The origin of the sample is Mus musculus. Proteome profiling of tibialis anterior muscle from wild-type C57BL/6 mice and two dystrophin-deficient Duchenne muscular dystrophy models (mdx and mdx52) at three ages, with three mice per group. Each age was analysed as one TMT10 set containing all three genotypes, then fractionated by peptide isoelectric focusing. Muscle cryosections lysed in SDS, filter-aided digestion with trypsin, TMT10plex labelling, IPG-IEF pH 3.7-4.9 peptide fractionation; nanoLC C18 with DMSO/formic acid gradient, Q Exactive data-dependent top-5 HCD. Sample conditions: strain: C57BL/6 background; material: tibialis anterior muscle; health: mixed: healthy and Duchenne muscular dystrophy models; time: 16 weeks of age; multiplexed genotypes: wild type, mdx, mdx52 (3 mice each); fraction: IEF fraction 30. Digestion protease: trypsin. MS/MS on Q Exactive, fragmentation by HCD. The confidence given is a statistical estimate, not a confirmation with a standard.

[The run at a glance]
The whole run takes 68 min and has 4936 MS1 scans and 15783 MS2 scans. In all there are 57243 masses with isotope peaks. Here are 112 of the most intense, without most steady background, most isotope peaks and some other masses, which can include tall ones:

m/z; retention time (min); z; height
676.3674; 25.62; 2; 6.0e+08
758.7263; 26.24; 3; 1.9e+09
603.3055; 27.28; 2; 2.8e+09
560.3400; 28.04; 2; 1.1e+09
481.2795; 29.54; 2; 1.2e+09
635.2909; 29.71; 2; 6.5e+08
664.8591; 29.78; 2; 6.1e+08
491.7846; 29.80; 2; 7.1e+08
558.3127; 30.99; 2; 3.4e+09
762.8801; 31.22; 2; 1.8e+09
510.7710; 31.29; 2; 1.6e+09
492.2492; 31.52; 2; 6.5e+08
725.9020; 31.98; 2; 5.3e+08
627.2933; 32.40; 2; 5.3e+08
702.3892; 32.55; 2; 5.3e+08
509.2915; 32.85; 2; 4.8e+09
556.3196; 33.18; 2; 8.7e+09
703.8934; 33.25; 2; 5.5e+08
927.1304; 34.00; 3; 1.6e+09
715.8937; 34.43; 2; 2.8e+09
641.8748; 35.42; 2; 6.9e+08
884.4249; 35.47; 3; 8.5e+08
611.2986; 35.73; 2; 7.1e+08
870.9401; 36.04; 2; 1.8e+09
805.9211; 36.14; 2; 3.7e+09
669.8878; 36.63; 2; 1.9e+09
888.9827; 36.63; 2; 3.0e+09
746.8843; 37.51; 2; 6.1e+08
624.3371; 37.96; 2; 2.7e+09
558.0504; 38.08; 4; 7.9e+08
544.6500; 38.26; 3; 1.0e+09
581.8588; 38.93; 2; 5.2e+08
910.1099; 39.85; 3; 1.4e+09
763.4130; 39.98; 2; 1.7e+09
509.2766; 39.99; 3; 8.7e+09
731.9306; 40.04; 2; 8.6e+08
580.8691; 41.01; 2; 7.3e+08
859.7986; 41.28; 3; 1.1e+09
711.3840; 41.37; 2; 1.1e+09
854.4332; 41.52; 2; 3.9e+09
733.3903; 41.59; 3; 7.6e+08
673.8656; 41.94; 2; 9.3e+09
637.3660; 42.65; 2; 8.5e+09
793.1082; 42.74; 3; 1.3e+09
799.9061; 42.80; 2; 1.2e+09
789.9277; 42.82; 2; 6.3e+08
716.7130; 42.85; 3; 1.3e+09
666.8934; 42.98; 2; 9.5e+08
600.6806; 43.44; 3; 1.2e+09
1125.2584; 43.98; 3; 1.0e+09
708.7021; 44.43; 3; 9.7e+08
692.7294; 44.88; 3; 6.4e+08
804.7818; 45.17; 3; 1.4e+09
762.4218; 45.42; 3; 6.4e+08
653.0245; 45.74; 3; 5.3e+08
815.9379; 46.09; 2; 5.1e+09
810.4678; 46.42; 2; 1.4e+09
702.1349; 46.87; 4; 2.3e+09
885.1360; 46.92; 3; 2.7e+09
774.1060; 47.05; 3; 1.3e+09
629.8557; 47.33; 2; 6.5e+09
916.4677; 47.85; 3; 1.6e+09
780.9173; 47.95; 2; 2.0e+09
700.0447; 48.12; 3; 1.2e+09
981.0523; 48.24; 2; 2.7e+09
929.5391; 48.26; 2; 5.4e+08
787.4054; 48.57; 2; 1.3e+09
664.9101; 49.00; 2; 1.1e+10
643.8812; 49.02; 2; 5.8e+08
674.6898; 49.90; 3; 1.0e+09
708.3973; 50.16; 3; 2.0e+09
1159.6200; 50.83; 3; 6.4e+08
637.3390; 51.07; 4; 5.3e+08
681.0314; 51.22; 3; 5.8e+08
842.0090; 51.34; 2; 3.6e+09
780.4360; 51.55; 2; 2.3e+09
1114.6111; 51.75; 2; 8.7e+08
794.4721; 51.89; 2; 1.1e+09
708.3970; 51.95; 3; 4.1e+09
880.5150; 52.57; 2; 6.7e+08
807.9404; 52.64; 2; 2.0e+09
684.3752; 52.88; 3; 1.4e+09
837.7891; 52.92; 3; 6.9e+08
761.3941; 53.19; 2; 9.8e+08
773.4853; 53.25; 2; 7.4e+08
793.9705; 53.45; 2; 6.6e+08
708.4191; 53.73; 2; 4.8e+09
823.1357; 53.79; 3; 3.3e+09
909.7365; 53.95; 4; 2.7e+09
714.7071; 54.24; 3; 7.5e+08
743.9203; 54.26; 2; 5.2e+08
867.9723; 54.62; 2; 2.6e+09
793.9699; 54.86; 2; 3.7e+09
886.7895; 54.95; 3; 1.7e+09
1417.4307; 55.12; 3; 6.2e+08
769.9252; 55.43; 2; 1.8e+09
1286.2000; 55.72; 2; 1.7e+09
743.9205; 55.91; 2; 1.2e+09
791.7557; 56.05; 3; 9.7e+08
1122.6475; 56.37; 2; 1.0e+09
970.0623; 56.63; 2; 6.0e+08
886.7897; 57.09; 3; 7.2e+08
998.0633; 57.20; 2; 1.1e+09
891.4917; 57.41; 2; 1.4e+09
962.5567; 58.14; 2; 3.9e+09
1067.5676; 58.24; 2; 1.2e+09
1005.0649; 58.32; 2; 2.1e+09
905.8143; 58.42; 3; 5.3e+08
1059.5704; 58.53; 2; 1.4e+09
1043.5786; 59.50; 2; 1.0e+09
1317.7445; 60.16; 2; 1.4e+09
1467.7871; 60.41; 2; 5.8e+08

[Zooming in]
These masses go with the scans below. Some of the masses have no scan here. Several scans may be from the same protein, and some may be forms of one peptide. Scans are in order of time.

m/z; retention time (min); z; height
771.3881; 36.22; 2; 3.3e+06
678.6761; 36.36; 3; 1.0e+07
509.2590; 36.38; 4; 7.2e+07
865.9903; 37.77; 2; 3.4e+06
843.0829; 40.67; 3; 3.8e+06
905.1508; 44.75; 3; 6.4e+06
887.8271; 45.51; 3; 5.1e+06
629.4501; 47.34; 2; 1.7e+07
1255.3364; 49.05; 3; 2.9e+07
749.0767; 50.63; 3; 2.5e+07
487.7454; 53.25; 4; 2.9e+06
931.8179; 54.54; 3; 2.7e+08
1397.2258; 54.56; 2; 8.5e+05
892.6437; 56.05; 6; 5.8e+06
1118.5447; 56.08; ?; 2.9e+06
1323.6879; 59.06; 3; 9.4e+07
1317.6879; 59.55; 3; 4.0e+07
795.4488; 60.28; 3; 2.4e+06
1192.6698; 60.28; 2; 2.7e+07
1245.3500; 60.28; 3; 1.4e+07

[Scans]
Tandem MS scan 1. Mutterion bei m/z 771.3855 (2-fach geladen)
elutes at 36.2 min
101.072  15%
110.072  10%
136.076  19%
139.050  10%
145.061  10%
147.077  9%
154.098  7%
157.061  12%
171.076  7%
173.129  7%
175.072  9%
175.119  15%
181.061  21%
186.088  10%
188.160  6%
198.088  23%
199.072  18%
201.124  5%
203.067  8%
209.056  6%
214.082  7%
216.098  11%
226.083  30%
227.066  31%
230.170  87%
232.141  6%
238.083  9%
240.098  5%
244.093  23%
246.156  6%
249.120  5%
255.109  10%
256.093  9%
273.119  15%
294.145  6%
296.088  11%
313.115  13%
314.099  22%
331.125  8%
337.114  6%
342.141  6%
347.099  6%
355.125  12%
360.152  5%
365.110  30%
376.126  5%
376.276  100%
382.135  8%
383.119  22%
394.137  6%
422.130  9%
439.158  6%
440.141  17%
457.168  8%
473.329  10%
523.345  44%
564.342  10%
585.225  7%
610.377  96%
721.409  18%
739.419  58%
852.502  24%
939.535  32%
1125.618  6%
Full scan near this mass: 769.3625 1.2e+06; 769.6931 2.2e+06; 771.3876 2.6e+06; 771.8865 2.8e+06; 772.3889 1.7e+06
Best hit: QDSSGQSLESFK(+229.16) (99%)
Fragment annotation: {"376.276": "y1", "610.377": "y3", "230.170": "intact tag", "739.419": "y4", "523.345": "y2", "939.535": "y6", "227.066": "b2-NH3", "226.083": "b2-H2O", "852.502": "y5", "244.093": "b2", "314.099": "b3-NH3", "721.409": "y4-H2O", "101.072": "a1", "273.119": "internal-SGQ", "313.115": "b3-H2O", "157.061": "internal-SS-H2O", "216.098": "a2", "186.088": "internal-GQ", "255.109": "internal-SGQ-H2O", "145.061": "internal-SG", "147.077": "internal-SS-CO", "175.072": "internal-SS", "331.125": "b3", "203.067": "internal-DS", "457.168": "b5-H2O", "585.225": "b6-H2O", "173.129": "internal-SL-CO", "201.124": "internal-SL", "360.152": "internal-SSGQ"}

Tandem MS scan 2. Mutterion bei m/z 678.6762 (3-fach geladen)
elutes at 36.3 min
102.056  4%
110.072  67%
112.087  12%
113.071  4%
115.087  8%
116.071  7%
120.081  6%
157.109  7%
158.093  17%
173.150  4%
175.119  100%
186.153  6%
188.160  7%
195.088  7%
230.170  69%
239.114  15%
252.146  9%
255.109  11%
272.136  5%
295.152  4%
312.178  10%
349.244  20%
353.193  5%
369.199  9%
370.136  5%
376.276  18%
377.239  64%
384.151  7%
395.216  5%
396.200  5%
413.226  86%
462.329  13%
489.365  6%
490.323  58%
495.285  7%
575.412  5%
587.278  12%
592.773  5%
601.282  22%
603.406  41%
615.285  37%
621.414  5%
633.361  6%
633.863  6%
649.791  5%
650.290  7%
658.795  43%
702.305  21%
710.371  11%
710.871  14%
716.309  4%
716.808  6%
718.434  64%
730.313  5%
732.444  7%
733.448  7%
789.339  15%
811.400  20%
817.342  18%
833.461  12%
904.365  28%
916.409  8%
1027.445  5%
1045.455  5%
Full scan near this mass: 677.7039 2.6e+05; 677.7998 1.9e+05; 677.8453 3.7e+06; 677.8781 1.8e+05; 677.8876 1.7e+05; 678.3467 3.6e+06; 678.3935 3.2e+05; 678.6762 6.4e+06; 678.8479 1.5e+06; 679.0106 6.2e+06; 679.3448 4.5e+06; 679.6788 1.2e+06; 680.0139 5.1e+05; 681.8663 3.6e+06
Best hit: (+229.16)-FIIN(+0.98)DREVSDSDTHR (99%)
Fragment annotation: {"175.119": "y1", "413.226": "y3", "230.170": "intact tag", "110.072": "imm(H)", "377.239": "b1", "718.434": "b4", "490.323": "b2", "658.795": "y11²⁺", "603.406": "b3", "615.285": "y5", "601.282": "y10²⁺", "811.400": "b12²⁺", "349.244": "a1", "817.342": "y7", "158.093": "y1-NH3", "239.114": "internal-TH", "710.871": "b10²⁺ iso1", "462.329": "a2", "833.461": "b5", "112.087": "imm(R-NH3)", "710.371": "b10²⁺", "312.178": "y2", "916.409": "y8", "495.285": "b6²⁺", "650.290": "y11-H2O²⁺ iso1", "157.109": "y1-H2O", "716.808": "y12²⁺ iso1", "120.081": "imm(F)", "396.200": "y3-NH3", "272.136": "internal-DR", "649.791": "y11-H2O²⁺", "730.313": "y6", "1027.445": "y9-H2O", "1045.455": "y9", "592.773": "y10-NH3²⁺", "575.412": "a3", "395.216": "y3-H2O", "295.152": "y2-NH3", "102.056": "imm(E)", "716.309": "y12²⁺"}

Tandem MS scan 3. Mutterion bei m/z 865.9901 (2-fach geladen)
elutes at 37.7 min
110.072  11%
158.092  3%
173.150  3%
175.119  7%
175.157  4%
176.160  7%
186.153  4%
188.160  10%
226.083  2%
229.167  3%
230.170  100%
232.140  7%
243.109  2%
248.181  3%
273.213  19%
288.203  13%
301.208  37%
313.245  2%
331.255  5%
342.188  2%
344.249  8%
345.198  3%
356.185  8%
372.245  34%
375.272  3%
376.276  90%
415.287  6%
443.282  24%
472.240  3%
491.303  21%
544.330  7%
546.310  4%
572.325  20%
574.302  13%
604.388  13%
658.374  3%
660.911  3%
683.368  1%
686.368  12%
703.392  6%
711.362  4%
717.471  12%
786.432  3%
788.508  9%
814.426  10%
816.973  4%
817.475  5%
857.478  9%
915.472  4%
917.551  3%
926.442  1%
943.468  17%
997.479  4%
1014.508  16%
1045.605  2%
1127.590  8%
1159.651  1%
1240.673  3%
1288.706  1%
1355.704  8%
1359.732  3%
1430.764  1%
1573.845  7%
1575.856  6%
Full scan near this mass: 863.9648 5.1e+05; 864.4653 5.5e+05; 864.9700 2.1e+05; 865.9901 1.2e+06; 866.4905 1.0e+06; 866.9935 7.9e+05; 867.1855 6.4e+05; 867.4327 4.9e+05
Best hit: (+229.16)-AAAENQEALIDK(+229.16) (99%)
Fragment annotation: {"230.170": "intact tag", "376.276": "y1", "301.208": "b1", "372.245": "b2", "443.282": "b3", "491.303": "y2", "572.325": "b4", "273.213": "a1", "943.468": "b7", "1014.508": "b8", "604.388": "y3", "686.368": "b5", "717.471": "y4", "814.426": "b6", "788.508": "y5", "857.478": "parent-NH3²⁺", "344.249": "a2", "1127.590": "b9", "1355.704": "b11", "544.330": "a4", "415.287": "a3", "915.472": "a7", "997.479": "b8-NH3", "1359.732": "y10", "658.374": "a5", "917.551": "y6", "1240.673": "b10", "786.432": "a6", "1045.605": "y7", "243.109": "internal-NQ", "1159.651": "y8", "1288.706": "y9", "926.442": "b7-NH3", "1430.764": "y11"}

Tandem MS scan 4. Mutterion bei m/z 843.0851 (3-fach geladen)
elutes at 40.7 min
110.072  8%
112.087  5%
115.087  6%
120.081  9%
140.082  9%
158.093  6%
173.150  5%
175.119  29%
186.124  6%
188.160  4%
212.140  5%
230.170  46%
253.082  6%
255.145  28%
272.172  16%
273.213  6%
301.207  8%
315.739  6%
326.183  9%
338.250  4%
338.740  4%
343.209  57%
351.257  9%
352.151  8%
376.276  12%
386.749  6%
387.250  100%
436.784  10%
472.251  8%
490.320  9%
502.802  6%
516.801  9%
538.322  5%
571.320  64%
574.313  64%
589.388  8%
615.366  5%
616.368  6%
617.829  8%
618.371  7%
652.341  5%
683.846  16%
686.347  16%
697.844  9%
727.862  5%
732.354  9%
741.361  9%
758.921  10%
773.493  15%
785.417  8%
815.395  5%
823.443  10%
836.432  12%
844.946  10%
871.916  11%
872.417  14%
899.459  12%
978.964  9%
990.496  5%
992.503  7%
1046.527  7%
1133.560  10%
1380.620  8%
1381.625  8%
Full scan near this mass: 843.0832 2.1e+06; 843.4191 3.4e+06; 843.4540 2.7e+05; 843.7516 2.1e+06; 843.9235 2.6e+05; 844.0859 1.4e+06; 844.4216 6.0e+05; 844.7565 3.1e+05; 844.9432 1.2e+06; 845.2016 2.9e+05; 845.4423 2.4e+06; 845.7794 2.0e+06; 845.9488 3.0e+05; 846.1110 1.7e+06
Best hit: (+229.16)-AK(+229.16)DVC(+57.02)DSC(+57.02)SFNVDVEAPR (99%)
Fragment annotation: {"387.250": "b3²⁺", "574.313": "b6²⁺", "571.320": "y5", "343.209": "y3", "230.170": "intact tag", "175.119": "y1", "255.145": "y2-NH3", "272.172": "y2", "686.347": "y6", "773.493": "b3", "872.417": "b11²⁺ iso1", "899.459": "y8", "871.916": "b11²⁺", "436.784": "b4²⁺", "1133.560": "y10", "732.354": "b9-H2O²⁺", "120.081": "imm(F)", "697.844": "b8²⁺", "516.801": "b5²⁺", "326.183": "y3-NH3", "978.964": "b13²⁺", "741.361": "b9²⁺", "301.207": "b1", "785.417": "y7", "1381.625": "y12 iso1", "1380.620": "y12", "617.829": "b7²⁺", "472.251": "y4", "1046.527": "y9", "158.093": "y1-NH3", "273.213": "a1", "112.087": "imm(R-NH3)"}

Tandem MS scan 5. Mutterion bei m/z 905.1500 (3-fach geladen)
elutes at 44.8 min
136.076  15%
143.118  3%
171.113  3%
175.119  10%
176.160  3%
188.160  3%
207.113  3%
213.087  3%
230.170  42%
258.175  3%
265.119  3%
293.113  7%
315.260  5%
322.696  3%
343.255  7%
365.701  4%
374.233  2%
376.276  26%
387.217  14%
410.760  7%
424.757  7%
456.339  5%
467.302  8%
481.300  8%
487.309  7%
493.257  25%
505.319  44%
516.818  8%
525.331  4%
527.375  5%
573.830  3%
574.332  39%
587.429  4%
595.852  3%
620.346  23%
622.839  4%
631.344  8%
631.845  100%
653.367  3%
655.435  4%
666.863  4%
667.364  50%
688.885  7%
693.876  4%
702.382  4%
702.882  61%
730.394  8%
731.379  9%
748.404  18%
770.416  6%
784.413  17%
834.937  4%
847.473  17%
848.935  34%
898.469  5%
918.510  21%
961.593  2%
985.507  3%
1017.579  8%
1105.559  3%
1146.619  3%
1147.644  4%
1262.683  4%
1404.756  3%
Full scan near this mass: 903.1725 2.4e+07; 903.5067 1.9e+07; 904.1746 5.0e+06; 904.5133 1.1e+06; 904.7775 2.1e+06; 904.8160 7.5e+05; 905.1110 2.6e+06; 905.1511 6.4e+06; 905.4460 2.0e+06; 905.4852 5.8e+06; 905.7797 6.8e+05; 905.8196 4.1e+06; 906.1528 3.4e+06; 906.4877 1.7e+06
Best hit: (+229.16)-K(+229.16)C(+57.02)TLADDAAYEVAVQDEK(+229.16) (99%)
Fragment annotation: {"631.845": "b7²⁺", "702.882": "b9²⁺", "667.364": "b8²⁺", "505.319": "y2", "230.170": "intact tag", "574.332": "b6²⁺", "848.935": "b11²⁺", "376.276": "y1", "620.346": "y3", "918.510": "y6", "748.404": "y4", "784.413": "b10²⁺", "847.473": "y5", "136.076": "imm(Y)", "731.379": "y4-NH3", "481.300": "b4²⁺", "1017.579": "y7", "516.818": "b5²⁺", "730.394": "y4-H2O", "424.757": "b3²⁺", "487.309": "y2-H2O", "293.113": "internal-YE", "898.469": "b12²⁺", "622.839": "b7-H2O²⁺", "587.429": "b1", "1262.683": "b7", "365.701": "y4-H2O²⁺", "693.876": "b9-H2O²⁺", "1404.756": "b9", "1146.619": "y8", "143.118": "internal-VA-CO", "265.119": "internal-YE-CO", "171.113": "internal-VA", "374.233": "b2²⁺", "961.593": "b4"}

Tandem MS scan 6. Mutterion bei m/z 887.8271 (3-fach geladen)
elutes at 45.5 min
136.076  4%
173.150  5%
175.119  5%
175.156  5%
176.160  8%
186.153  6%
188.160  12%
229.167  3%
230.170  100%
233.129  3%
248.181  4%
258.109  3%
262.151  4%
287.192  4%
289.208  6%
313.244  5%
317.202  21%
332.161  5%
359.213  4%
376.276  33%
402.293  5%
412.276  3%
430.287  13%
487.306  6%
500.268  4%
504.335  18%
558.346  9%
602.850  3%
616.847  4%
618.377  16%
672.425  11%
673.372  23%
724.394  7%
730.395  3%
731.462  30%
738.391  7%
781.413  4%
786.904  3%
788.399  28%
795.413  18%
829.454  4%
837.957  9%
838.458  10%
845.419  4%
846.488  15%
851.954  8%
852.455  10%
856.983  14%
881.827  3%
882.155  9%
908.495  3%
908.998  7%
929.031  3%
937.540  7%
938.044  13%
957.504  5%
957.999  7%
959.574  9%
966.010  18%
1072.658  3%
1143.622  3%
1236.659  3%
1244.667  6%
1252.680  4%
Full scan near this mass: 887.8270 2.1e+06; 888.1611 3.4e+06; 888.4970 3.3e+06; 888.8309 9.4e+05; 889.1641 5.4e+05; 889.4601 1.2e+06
Best hit: (+229.16)-SLQDDSK(+229.16)NENLLDLNQK(+229.16) (99%)
Fragment annotation: {"230.170": "intact tag", "376.276": "y1", "731.462": "y4", "788.399": "b5", "673.372": "b4", "317.202": "b1", "966.010": "b13²⁺", "795.413": "b10²⁺", "504.335": "y2", "618.377": "y3", "846.488": "y5", "938.044": "y12²⁺ iso1", "430.287": "b2", "852.455": "b11²⁺ iso1", "959.574": "y6", "882.155": "parent-NH3³⁺", "558.346": "b3", "851.954": "b11²⁺", "937.540": "y12²⁺", "738.391": "b9²⁺", "908.998": "b12²⁺ iso1", "957.999": "b13-NH3²⁺ iso1", "289.208": "a1", "487.306": "y2-NH3", "402.293": "a2", "957.504": "b13-NH3²⁺", "616.847": "b7²⁺", "786.904": "b10-NH3²⁺", "929.031": "y12-NH3²⁺", "412.276": "b2-H2O", "881.827": "parent-H2O³⁺", "1072.658": "y7", "908.495": "b12²⁺"}

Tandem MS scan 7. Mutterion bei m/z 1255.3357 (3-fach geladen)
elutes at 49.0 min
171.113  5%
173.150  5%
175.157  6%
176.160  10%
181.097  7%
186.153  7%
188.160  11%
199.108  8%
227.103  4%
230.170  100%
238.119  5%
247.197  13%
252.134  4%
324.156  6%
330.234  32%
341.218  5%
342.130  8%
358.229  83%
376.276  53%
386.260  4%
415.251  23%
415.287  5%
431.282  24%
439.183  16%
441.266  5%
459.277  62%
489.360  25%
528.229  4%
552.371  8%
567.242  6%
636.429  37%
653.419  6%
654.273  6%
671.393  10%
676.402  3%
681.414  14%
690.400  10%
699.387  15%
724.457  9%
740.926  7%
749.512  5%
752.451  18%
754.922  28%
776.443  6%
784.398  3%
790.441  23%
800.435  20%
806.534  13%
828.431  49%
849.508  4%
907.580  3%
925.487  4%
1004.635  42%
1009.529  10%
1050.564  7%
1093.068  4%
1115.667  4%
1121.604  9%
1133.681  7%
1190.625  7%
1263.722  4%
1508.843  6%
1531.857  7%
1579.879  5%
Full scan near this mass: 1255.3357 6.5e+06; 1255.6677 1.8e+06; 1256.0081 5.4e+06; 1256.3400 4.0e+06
Best hit: (+229.16)-QTPE(+14.02)EPPK(+229.16)EAPPEDQSPTAEEPTGIFLK(+229.16) (85%)
Fragment annotation: {"230.170": "intact tag", "358.229": "b1", "459.277": "b2", "376.276": "y1", "828.431": "b5", "1004.635": "y7", "636.429": "y3", "330.234": "a1", "754.922": "b9²⁺", "489.360": "y2", "431.282": "a2", "790.441": "b10²⁺", "800.435": "a5", "752.451": "internal-PPK(+229.16)EA", "439.183": "internal-PPED", "699.387": "b4", "681.414": "internal-EPPK(+229.16)", "806.534": "y5", "690.400": "b8²⁺", "1009.529": "b14²⁺", "671.393": "a4", "199.108": "internal-TP", "552.371": "internal-PPK(+229.16)", "342.130": "internal-PED", "1531.857": "y12", "181.097": "internal-TP-H2O", "1133.681": "y8", "324.156": "internal-EPP", "654.273": "internal-PPEDQS", "1508.843": "b9", "567.242": "internal-PPEDQ", "1579.879": "b10", "171.113": "internal-GI", "441.266": "b2-H2O", "749.512": "y4", "227.103": "internal-EP", "1093.068": "y18²⁺", "1115.667": "y8-H2O", "528.229": "internal-PTAEE", "849.508": "internal-PPK(+229.16)EAP", "925.487": "b6", "907.580": "y6"}

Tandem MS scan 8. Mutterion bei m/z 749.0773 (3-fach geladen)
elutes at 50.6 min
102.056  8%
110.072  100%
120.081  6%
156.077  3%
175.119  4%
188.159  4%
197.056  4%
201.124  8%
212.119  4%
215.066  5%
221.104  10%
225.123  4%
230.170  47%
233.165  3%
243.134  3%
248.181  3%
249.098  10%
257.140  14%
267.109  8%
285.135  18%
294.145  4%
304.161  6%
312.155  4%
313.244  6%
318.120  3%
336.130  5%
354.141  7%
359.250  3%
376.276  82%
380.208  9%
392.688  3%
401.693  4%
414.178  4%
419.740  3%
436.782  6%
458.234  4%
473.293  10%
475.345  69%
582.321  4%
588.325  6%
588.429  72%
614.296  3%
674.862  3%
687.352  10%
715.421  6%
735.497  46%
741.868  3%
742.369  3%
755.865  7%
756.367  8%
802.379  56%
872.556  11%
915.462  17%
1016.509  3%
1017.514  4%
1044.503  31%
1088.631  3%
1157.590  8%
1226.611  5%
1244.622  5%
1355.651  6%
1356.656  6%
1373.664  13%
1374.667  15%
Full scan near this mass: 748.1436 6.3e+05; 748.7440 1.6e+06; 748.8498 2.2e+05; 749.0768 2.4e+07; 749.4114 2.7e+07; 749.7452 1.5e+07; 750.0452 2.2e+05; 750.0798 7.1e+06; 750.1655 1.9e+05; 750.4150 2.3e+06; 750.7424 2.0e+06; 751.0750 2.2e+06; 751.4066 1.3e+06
Best hit: (+229.16)-NDK(+100.02)DIELSEHFLVK(+229.16) (90%)
Fragment annotation: {"110.072": "imm(H)", "376.276": "y1", "588.429": "y3", "475.345": "y2", "802.379": "b4", "230.170": "intact tag", "735.497": "y4", "1044.503": "b6", "285.135": "internal-HF", "915.462": "b5", "1374.667": "b9 iso1", "257.140": "internal-HF-CO", "1373.664": "b9", "872.556": "y5", "249.098": "internal-EH-H2O", "687.352": "b3", "267.109": "internal-EH", "102.056": "imm(E)", "1157.590": "b7", "201.124": "internal-LS", "756.367": "b10²⁺ iso1", "755.865": "b10²⁺", "354.141": "internal-SEH", "436.782": "y5²⁺", "120.081": "imm(F)", "1356.656": "b9-H2O iso1", "1355.651": "b9-H2O", "336.130": "internal-SEH-H2O", "1244.622": "b8", "1226.611": "b8-H2O", "225.123": "internal-IE-H2O", "401.693": "b4²⁺", "414.178": "internal-EHF", "1017.514": "a6 iso1", "458.234": "b5²⁺", "392.688": "b4-H2O²⁺", "243.134": "internal-IE", "1016.509": "a6", "359.250": "y1-NH3", "1088.631": "y7", "614.296": "b8-NH3²⁺"}

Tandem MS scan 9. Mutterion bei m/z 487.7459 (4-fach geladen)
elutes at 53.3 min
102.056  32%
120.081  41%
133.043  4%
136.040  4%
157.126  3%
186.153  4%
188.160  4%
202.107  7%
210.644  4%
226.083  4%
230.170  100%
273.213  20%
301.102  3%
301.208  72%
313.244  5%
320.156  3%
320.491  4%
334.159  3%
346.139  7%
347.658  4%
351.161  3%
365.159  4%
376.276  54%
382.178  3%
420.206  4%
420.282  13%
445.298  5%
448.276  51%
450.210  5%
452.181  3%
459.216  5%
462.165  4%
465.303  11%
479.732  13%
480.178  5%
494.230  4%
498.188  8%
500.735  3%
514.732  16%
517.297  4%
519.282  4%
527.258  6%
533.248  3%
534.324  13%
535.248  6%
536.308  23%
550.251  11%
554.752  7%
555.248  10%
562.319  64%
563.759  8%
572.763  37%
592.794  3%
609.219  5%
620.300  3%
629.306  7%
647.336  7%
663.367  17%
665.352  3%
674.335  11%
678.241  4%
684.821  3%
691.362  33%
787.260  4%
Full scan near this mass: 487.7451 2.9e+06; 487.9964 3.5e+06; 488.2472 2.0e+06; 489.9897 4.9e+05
Best hit: (+229.16)-AFNELGEALAEC(+57.02)K(+229.16) and a calcium ion in place of two protons (+37.947 Da), position not fixed by the fragments (90%)
Fragment annotation: {"230.170": "intact tag", "301.208": "b1", "562.319": "b3", "376.276": "y1", "448.276": "b2", "120.081": "imm(F)", "572.763": "y8²⁺", "691.362": "b4", "102.056": "imm(E)", "536.308": "y2", "273.213": "a1", "663.367": "a4", "420.282": "a2", "534.324": "a3", "479.732": "y6²⁺", "674.335": "b4-NH3", "563.759": "y8-H2O²⁺", "629.306": "y9²⁺", "535.248": "y7-H2O²⁺", "519.282": "y2-NH3", "133.043": "imm(C(cam))", "620.300": "y9-H2O²⁺", "684.821": "y10-H2O²⁺"}

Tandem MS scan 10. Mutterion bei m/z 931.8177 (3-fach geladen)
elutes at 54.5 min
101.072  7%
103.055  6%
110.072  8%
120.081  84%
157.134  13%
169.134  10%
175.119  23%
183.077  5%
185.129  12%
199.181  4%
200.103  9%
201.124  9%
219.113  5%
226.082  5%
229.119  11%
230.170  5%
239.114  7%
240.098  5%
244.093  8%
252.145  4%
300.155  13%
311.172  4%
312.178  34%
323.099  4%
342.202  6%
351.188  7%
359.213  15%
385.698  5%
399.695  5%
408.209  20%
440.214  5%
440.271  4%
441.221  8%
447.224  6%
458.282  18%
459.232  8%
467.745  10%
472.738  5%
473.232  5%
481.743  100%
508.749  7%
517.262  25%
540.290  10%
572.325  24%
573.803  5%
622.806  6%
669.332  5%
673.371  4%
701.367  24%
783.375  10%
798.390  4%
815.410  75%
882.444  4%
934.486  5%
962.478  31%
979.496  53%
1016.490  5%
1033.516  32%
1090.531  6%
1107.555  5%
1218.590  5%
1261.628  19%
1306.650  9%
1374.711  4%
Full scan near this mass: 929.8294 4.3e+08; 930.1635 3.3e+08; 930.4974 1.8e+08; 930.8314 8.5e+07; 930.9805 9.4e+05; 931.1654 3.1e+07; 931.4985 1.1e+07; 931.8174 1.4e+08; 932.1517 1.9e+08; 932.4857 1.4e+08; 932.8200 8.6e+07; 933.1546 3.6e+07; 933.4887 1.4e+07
Best hit: (+229.16)-EVNENFAIDLIAQQPVNEVEHR (99%)
Fragment annotation: {"481.743": "y8-NH3²⁺", "120.081": "imm(F)", "815.410": "b5", "979.496": "y8", "312.178": "y2", "1033.516": "b7", "962.478": "b6", "572.325": "b3", "701.367": "b4", "175.119": "y1", "1261.628": "b9", "458.282": "b2", "359.213": "b1", "157.134": "internal-AI-CO", "300.155": "internal-AID", "185.129": "internal-AI", "229.119": "internal-ID", "540.290": "y4", "783.375": "y6", "1306.650": "y11", "200.103": "internal-AQ", "201.124": "internal-ID-CO", "441.221": "y3", "110.072": "imm(H)", "244.093": "internal-NE", "101.072": "imm(Q)", "1090.531": "y9-NH3", "342.202": "internal-IDL", "447.224": "internal-FAID", "1016.490": "b7-NH3", "226.082": "internal-NE-H2O", "440.214": "internal-PVNE", "230.170": "intact tag", "1107.555": "y9", "669.332": "y5", "934.486": "a6", "1218.590": "y10-NH3", "219.113": "internal-FA", "311.172": "internal-PVN", "1374.711": "b10", "440.271": "b2-H2O", "673.371": "a4", "882.444": "y7", "798.390": "b5-NH3"}

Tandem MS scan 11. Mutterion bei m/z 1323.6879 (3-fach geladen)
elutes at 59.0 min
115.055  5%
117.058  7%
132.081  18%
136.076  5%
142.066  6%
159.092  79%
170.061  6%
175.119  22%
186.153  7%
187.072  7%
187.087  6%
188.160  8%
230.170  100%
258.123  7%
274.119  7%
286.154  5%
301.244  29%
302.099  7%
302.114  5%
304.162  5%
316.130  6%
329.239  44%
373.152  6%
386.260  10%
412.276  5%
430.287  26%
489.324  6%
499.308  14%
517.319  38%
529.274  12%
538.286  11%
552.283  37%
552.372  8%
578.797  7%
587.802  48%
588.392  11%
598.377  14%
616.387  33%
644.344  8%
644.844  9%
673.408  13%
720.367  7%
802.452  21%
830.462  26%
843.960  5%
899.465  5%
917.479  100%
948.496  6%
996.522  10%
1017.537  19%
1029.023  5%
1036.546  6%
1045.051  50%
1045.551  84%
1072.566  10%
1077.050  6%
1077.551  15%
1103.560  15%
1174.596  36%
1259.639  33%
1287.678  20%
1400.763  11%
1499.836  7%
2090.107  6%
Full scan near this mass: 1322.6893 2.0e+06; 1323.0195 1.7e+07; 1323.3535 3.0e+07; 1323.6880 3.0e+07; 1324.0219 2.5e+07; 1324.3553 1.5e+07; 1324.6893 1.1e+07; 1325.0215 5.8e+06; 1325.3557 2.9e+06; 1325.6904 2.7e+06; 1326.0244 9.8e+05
Best hit: (+229.16)-VTSVGEDWAILVWEPPK(+229.16)YDGGQPVTGYLM(+15.99)ER isolated at M+2 (70%); alternatively (+229.16)-VTSVGEDWAILVWEPPK(+229.16)YDGGQP(+15.99)VTGYLMER isolated at M+2 (10%); alternatively (+229.16)-VTSVGEDWAILVWEP(+15.99)PK(+229.16)YDGGQPVTGYLMER isolated at M+2 (10%); alternatively (+229.16)-VTSVGEDWAILVWEPP(+15.99)K(+229.16)YDGGQPVTGYLMER isolated at M+2 (10%)
These differ only in where the modification sits.
Fragment annotation (best match): {"230.170": "intact tag", "917.479": "b7", "1045.551": "y17-CH4SO²⁺ iso1", "159.092": "imm(W)", "1045.051": "y17-CH4SO²⁺", "329.239": "b1", "517.319": "b3", "1174.596": "b9", "616.387": "b4", "1259.639": "y12-CH4SO", "301.244": "a1", "830.462": "internal-PPK(+229.16)YD", "430.287": "b2", "175.119": "y1", "802.452": "b6", "1287.678": "b10", "1017.537": "y9-CH4SO", "1103.560": "b8", "1077.551": "y17²⁺ iso1", "598.377": "b4-H2O", "499.308": "b3-H2O", "673.408": "b5", "1400.763": "b11", "588.392": "a4", "552.372": "internal-PPK(+229.16)", "274.119": "internal-DW-CO", "720.367": "y6-CH4SO", "1499.836": "b12", "187.072": "internal-GE", "302.099": "internal-GED", "258.123": "internal-WA", "1077.050": "y17²⁺", "316.130": "internal-WE", "489.324": "a3", "373.152": "internal-DWA", "899.465": "b7-H2O", "136.076": "imm(Y)", "412.276": "b2-H2O", "302.114": "internal-DW", "304.162": "y2", "286.154": "y2-H2O"}

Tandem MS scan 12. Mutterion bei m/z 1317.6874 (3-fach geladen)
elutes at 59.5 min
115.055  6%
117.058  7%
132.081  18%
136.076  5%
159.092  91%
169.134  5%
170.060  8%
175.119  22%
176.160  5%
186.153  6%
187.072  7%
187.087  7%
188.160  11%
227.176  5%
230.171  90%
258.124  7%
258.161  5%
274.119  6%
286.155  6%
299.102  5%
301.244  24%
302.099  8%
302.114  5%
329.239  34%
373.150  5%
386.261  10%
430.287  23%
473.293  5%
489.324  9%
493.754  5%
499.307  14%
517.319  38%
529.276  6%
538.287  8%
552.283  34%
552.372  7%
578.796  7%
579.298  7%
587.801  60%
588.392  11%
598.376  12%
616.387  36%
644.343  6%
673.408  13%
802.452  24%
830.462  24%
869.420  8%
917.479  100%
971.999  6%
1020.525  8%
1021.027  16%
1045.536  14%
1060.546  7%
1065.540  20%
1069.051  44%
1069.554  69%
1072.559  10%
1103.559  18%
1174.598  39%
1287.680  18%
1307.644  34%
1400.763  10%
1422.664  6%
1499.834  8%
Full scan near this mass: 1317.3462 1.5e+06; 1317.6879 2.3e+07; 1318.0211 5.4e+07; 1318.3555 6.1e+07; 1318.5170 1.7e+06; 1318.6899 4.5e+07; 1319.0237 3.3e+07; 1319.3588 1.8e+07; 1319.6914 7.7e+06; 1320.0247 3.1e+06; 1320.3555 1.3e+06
Best hit: (+229.16)-VTSVGEDWAILVWEPPK(+229.16)YDGGQPVTGYLMER (99%)
Fragment annotation: {"917.479": "b7", "159.092": "imm(W)", "230.171": "intact tag", "1069.554": "y17²⁺ iso1", "1069.051": "y17²⁺", "1174.598": "b9", "517.319": "b3", "616.387": "b4", "329.239": "b1", "1307.644": "y12", "830.462": "internal-PPK(+229.16)YD", "802.452": "b6", "301.244": "a1", "430.287": "b2", "175.119": "y1", "1065.540": "y9", "1103.559": "b8", "1287.680": "b10", "1021.027": "y16²⁺ iso1", "499.307": "b3-H2O", "673.408": "b5", "598.376": "b4-H2O", "588.392": "a4", "1400.763": "b11", "489.324": "a3", "1020.525": "y16²⁺", "1499.834": "b12", "302.099": "internal-GED", "869.420": "y7", "187.072": "internal-GE", "552.372": "internal-PPK(+229.16)", "1060.546": "y17-NH3²⁺", "258.124": "internal-WA", "286.155": "y2-H2O", "971.999": "y15²⁺", "274.119": "internal-DW-CO", "1422.664": "y13", "227.176": "internal-IL", "302.114": "internal-DW", "373.150": "internal-DWA", "136.076": "imm(Y)"}

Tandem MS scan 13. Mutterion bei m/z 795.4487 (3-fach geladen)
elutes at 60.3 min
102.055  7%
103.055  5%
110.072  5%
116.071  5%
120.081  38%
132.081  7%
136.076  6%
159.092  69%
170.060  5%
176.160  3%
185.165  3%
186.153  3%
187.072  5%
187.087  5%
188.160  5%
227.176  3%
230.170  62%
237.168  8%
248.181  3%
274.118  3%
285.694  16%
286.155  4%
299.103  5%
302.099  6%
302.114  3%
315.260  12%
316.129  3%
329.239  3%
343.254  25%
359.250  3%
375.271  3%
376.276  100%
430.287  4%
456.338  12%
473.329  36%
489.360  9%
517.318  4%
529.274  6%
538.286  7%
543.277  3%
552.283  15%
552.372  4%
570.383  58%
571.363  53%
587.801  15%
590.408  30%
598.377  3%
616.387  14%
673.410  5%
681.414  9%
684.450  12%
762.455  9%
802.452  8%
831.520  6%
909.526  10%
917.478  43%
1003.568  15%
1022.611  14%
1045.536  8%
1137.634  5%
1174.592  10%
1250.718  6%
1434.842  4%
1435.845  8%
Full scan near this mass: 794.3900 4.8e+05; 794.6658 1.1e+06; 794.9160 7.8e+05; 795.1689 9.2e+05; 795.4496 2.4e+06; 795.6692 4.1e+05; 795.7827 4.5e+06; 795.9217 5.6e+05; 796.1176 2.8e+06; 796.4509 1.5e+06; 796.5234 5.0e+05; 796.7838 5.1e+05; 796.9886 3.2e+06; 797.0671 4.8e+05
Compared with scan 12, this peptide measures about 1566.72 Da lighter. Shared peaks include that scan's b1, b2, b3, b4, b5, b6, b7 and b9. Moved by the same mass, divided by the ion's charge: scan 12's y16²⁺ to 237.168 (y2²⁺ here), y17²⁺ to 285.694 (y3²⁺ here).
Best hit: (+229.16)-VTSVGEDWAILVWEPPK(+229.16) (99%)
Fragment annotation: {"376.276": "y1", "159.092": "imm(W)", "230.170": "intact tag", "570.383": "y3", "917.478": "b7", "473.329": "y2", "285.694": "y3²⁺", "616.387": "b4", "1174.592": "b9", "681.414": "y4-H2O", "802.452": "b6", "237.168": "y2²⁺", "102.055": "imm(E)", "302.099": "internal-GED", "673.410": "b5", "187.072": "internal-GE", "517.318": "b3", "430.287": "b2", "552.372": "y3-H2O", "286.155": "internal-VW", "598.377": "b4-H2O", "302.114": "internal-DW", "274.118": "internal-DW-CO", "227.176": "internal-IL", "329.239": "b1", "316.129": "internal-WE", "359.250": "y1-NH3"}

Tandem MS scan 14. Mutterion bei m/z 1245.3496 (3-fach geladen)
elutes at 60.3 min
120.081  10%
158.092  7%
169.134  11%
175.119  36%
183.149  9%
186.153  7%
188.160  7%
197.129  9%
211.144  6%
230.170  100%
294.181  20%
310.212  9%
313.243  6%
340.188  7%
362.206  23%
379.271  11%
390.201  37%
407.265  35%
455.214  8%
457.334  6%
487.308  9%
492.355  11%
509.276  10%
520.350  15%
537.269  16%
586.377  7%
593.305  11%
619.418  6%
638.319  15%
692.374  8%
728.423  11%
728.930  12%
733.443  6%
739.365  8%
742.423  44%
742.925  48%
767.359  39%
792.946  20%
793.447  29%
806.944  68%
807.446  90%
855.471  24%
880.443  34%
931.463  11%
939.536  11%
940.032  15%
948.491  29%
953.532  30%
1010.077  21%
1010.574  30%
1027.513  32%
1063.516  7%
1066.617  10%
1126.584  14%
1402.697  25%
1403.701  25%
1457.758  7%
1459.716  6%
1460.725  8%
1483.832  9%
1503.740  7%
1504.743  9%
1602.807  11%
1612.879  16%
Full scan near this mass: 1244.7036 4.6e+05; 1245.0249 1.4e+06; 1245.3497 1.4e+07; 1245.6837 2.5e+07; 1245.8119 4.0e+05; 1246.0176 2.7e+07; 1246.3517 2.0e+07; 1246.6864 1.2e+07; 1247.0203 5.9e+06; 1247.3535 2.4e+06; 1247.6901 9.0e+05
Best hit: (+229.16)-C(+57.02)FTELFVK(+229.16)EPPVLIVTPLEDQQVFVGDR (99%)
Fragment annotation: {"230.170": "intact tag", "807.446": "b9²⁺ iso1", "806.944": "b9²⁺", "742.925": "b8²⁺ iso1", "742.423": "b8²⁺", "767.359": "b4", "390.201": "b1", "175.119": "y1", "407.265": "internal-PPVL", "880.443": "b5", "1027.513": "b6", "1010.574": "b13²⁺ iso1", "953.532": "b12²⁺", "948.491": "y8", "1403.701": "y12 iso1", "1402.697": "y12", "855.471": "b10²⁺", "362.206": "a1", "1010.077": "b13²⁺", "294.181": "internal-PPV", "1612.879": "b9", "537.269": "b2", "638.319": "b3", "520.350": "internal-PPVLI", "1126.584": "b7", "931.463": "y8-NH3", "1602.807": "y14", "593.305": "y5", "169.134": "internal-PV-CO", "509.276": "a2", "120.081": "imm(F)", "1066.617": "b14²⁺", "197.129": "internal-PV", "183.149": "internal-PL-CO", "487.308": "internal-K(+229.16)E", "1504.743": "y13 iso1", "310.212": "internal-PVL", "1483.832": "b8", "455.214": "internal-PLED", "692.374": "y6", "739.365": "a4", "586.377": "internal-VK(+229.16)E", "1503.740": "y13", "340.188": "internal-PLE", "1063.516": "y9", "158.092": "y1-NH3", "211.144": "internal-PL", "457.334": "internal-VK(+229.16)", "619.418": "internal-PPVLIV", "733.443": "internal-FVK(+229.16)E"}

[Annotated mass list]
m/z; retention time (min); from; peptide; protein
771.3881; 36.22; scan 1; QDSSGQSLESFK(+229.16); Mybpc2
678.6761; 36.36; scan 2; (+229.16)-FIIN(+0.98)DREVSDSDTHR; Myom2
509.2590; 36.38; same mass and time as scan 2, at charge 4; (+229.16)-FIIN(+0.98)DREVSDSDTHR; Myom2
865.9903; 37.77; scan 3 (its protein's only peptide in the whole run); (+229.16)-AAAENQEALIDK(+229.16); Ankrd23 (rests on one peptide)
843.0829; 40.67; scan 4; (+229.16)-AK(+229.16)DVC(+57.02)DSC(+57.02)SFNVDVEAPR; Mybpc2
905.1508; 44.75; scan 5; (+229.16)-K(+229.16)C(+57.02)TLADDAAYEVAVQDEK(+229.16); Mybpc2
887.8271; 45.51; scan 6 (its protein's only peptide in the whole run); (+229.16)-SLQDDSK(+229.16)NENLLDLNQK(+229.16); Bltp2 (rests on one peptide)
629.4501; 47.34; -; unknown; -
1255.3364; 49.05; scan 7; (+229.16)-QTPE(+14.02)EPPK(+229.16)EAPPEDQSPTAEEPTGIFLK(+229.16); Mybpc2
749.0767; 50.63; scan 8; (+229.16)-NDK(+100.02)DIELSEHFLVK(+229.16); Myom2
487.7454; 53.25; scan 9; (+229.16)-AFNELGEALAEC(+57.02)K(+229.16) with a calcium ion in place of two protons (+37.947 Da) (unlocalised); Mybpc2
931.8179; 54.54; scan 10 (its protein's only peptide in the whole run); (+229.16)-EVNENFAIDLIAQQPVNEVEHR; Ndufs6 (rests on one peptide)
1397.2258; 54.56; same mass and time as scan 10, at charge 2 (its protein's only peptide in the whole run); (+229.16)-EVNENFAIDLIAQQPVNEVEHR; Ndufs6 (rests on one peptide)
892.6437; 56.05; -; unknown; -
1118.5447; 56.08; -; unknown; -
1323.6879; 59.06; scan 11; (+229.16)-VTSVGEDWAILVWEPPK(+229.16)YDGGQPVTGYLM(+15.99)ER isolated at M+2 (site uncertain); Mybpc2
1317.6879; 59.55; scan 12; (+229.16)-VTSVGEDWAILVWEPPK(+229.16)YDGGQPVTGYLMER; Mybpc2
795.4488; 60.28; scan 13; (+229.16)-VTSVGEDWAILVWEPPK(+229.16); Mybpc2
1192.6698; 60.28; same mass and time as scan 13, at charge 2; (+229.16)-VTSVGEDWAILVWEPPK(+229.16); Mybpc2
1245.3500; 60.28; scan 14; (+229.16)-C(+57.02)FTELFVK(+229.16)EPPVLIVTPLEDQQVFVGDR; Mybpc2

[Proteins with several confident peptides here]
- Scans 1, 4, 5, 7, 9, 11, 12, 13 and 14: 8 peptides of Myosin-binding protein C, fast-type (Mybpc2, Q5XKE0). These scans cover residues 25-52, 136-165, 312-357, 642-672 and 1117-1129 of its 1136 residues.
- Scans 2 and 8: 2 peptides of Myomesin 2 (Myom2, Q14BI5). These scans cover residues 1049-1063 and 1381-1394 of its 1463 residues.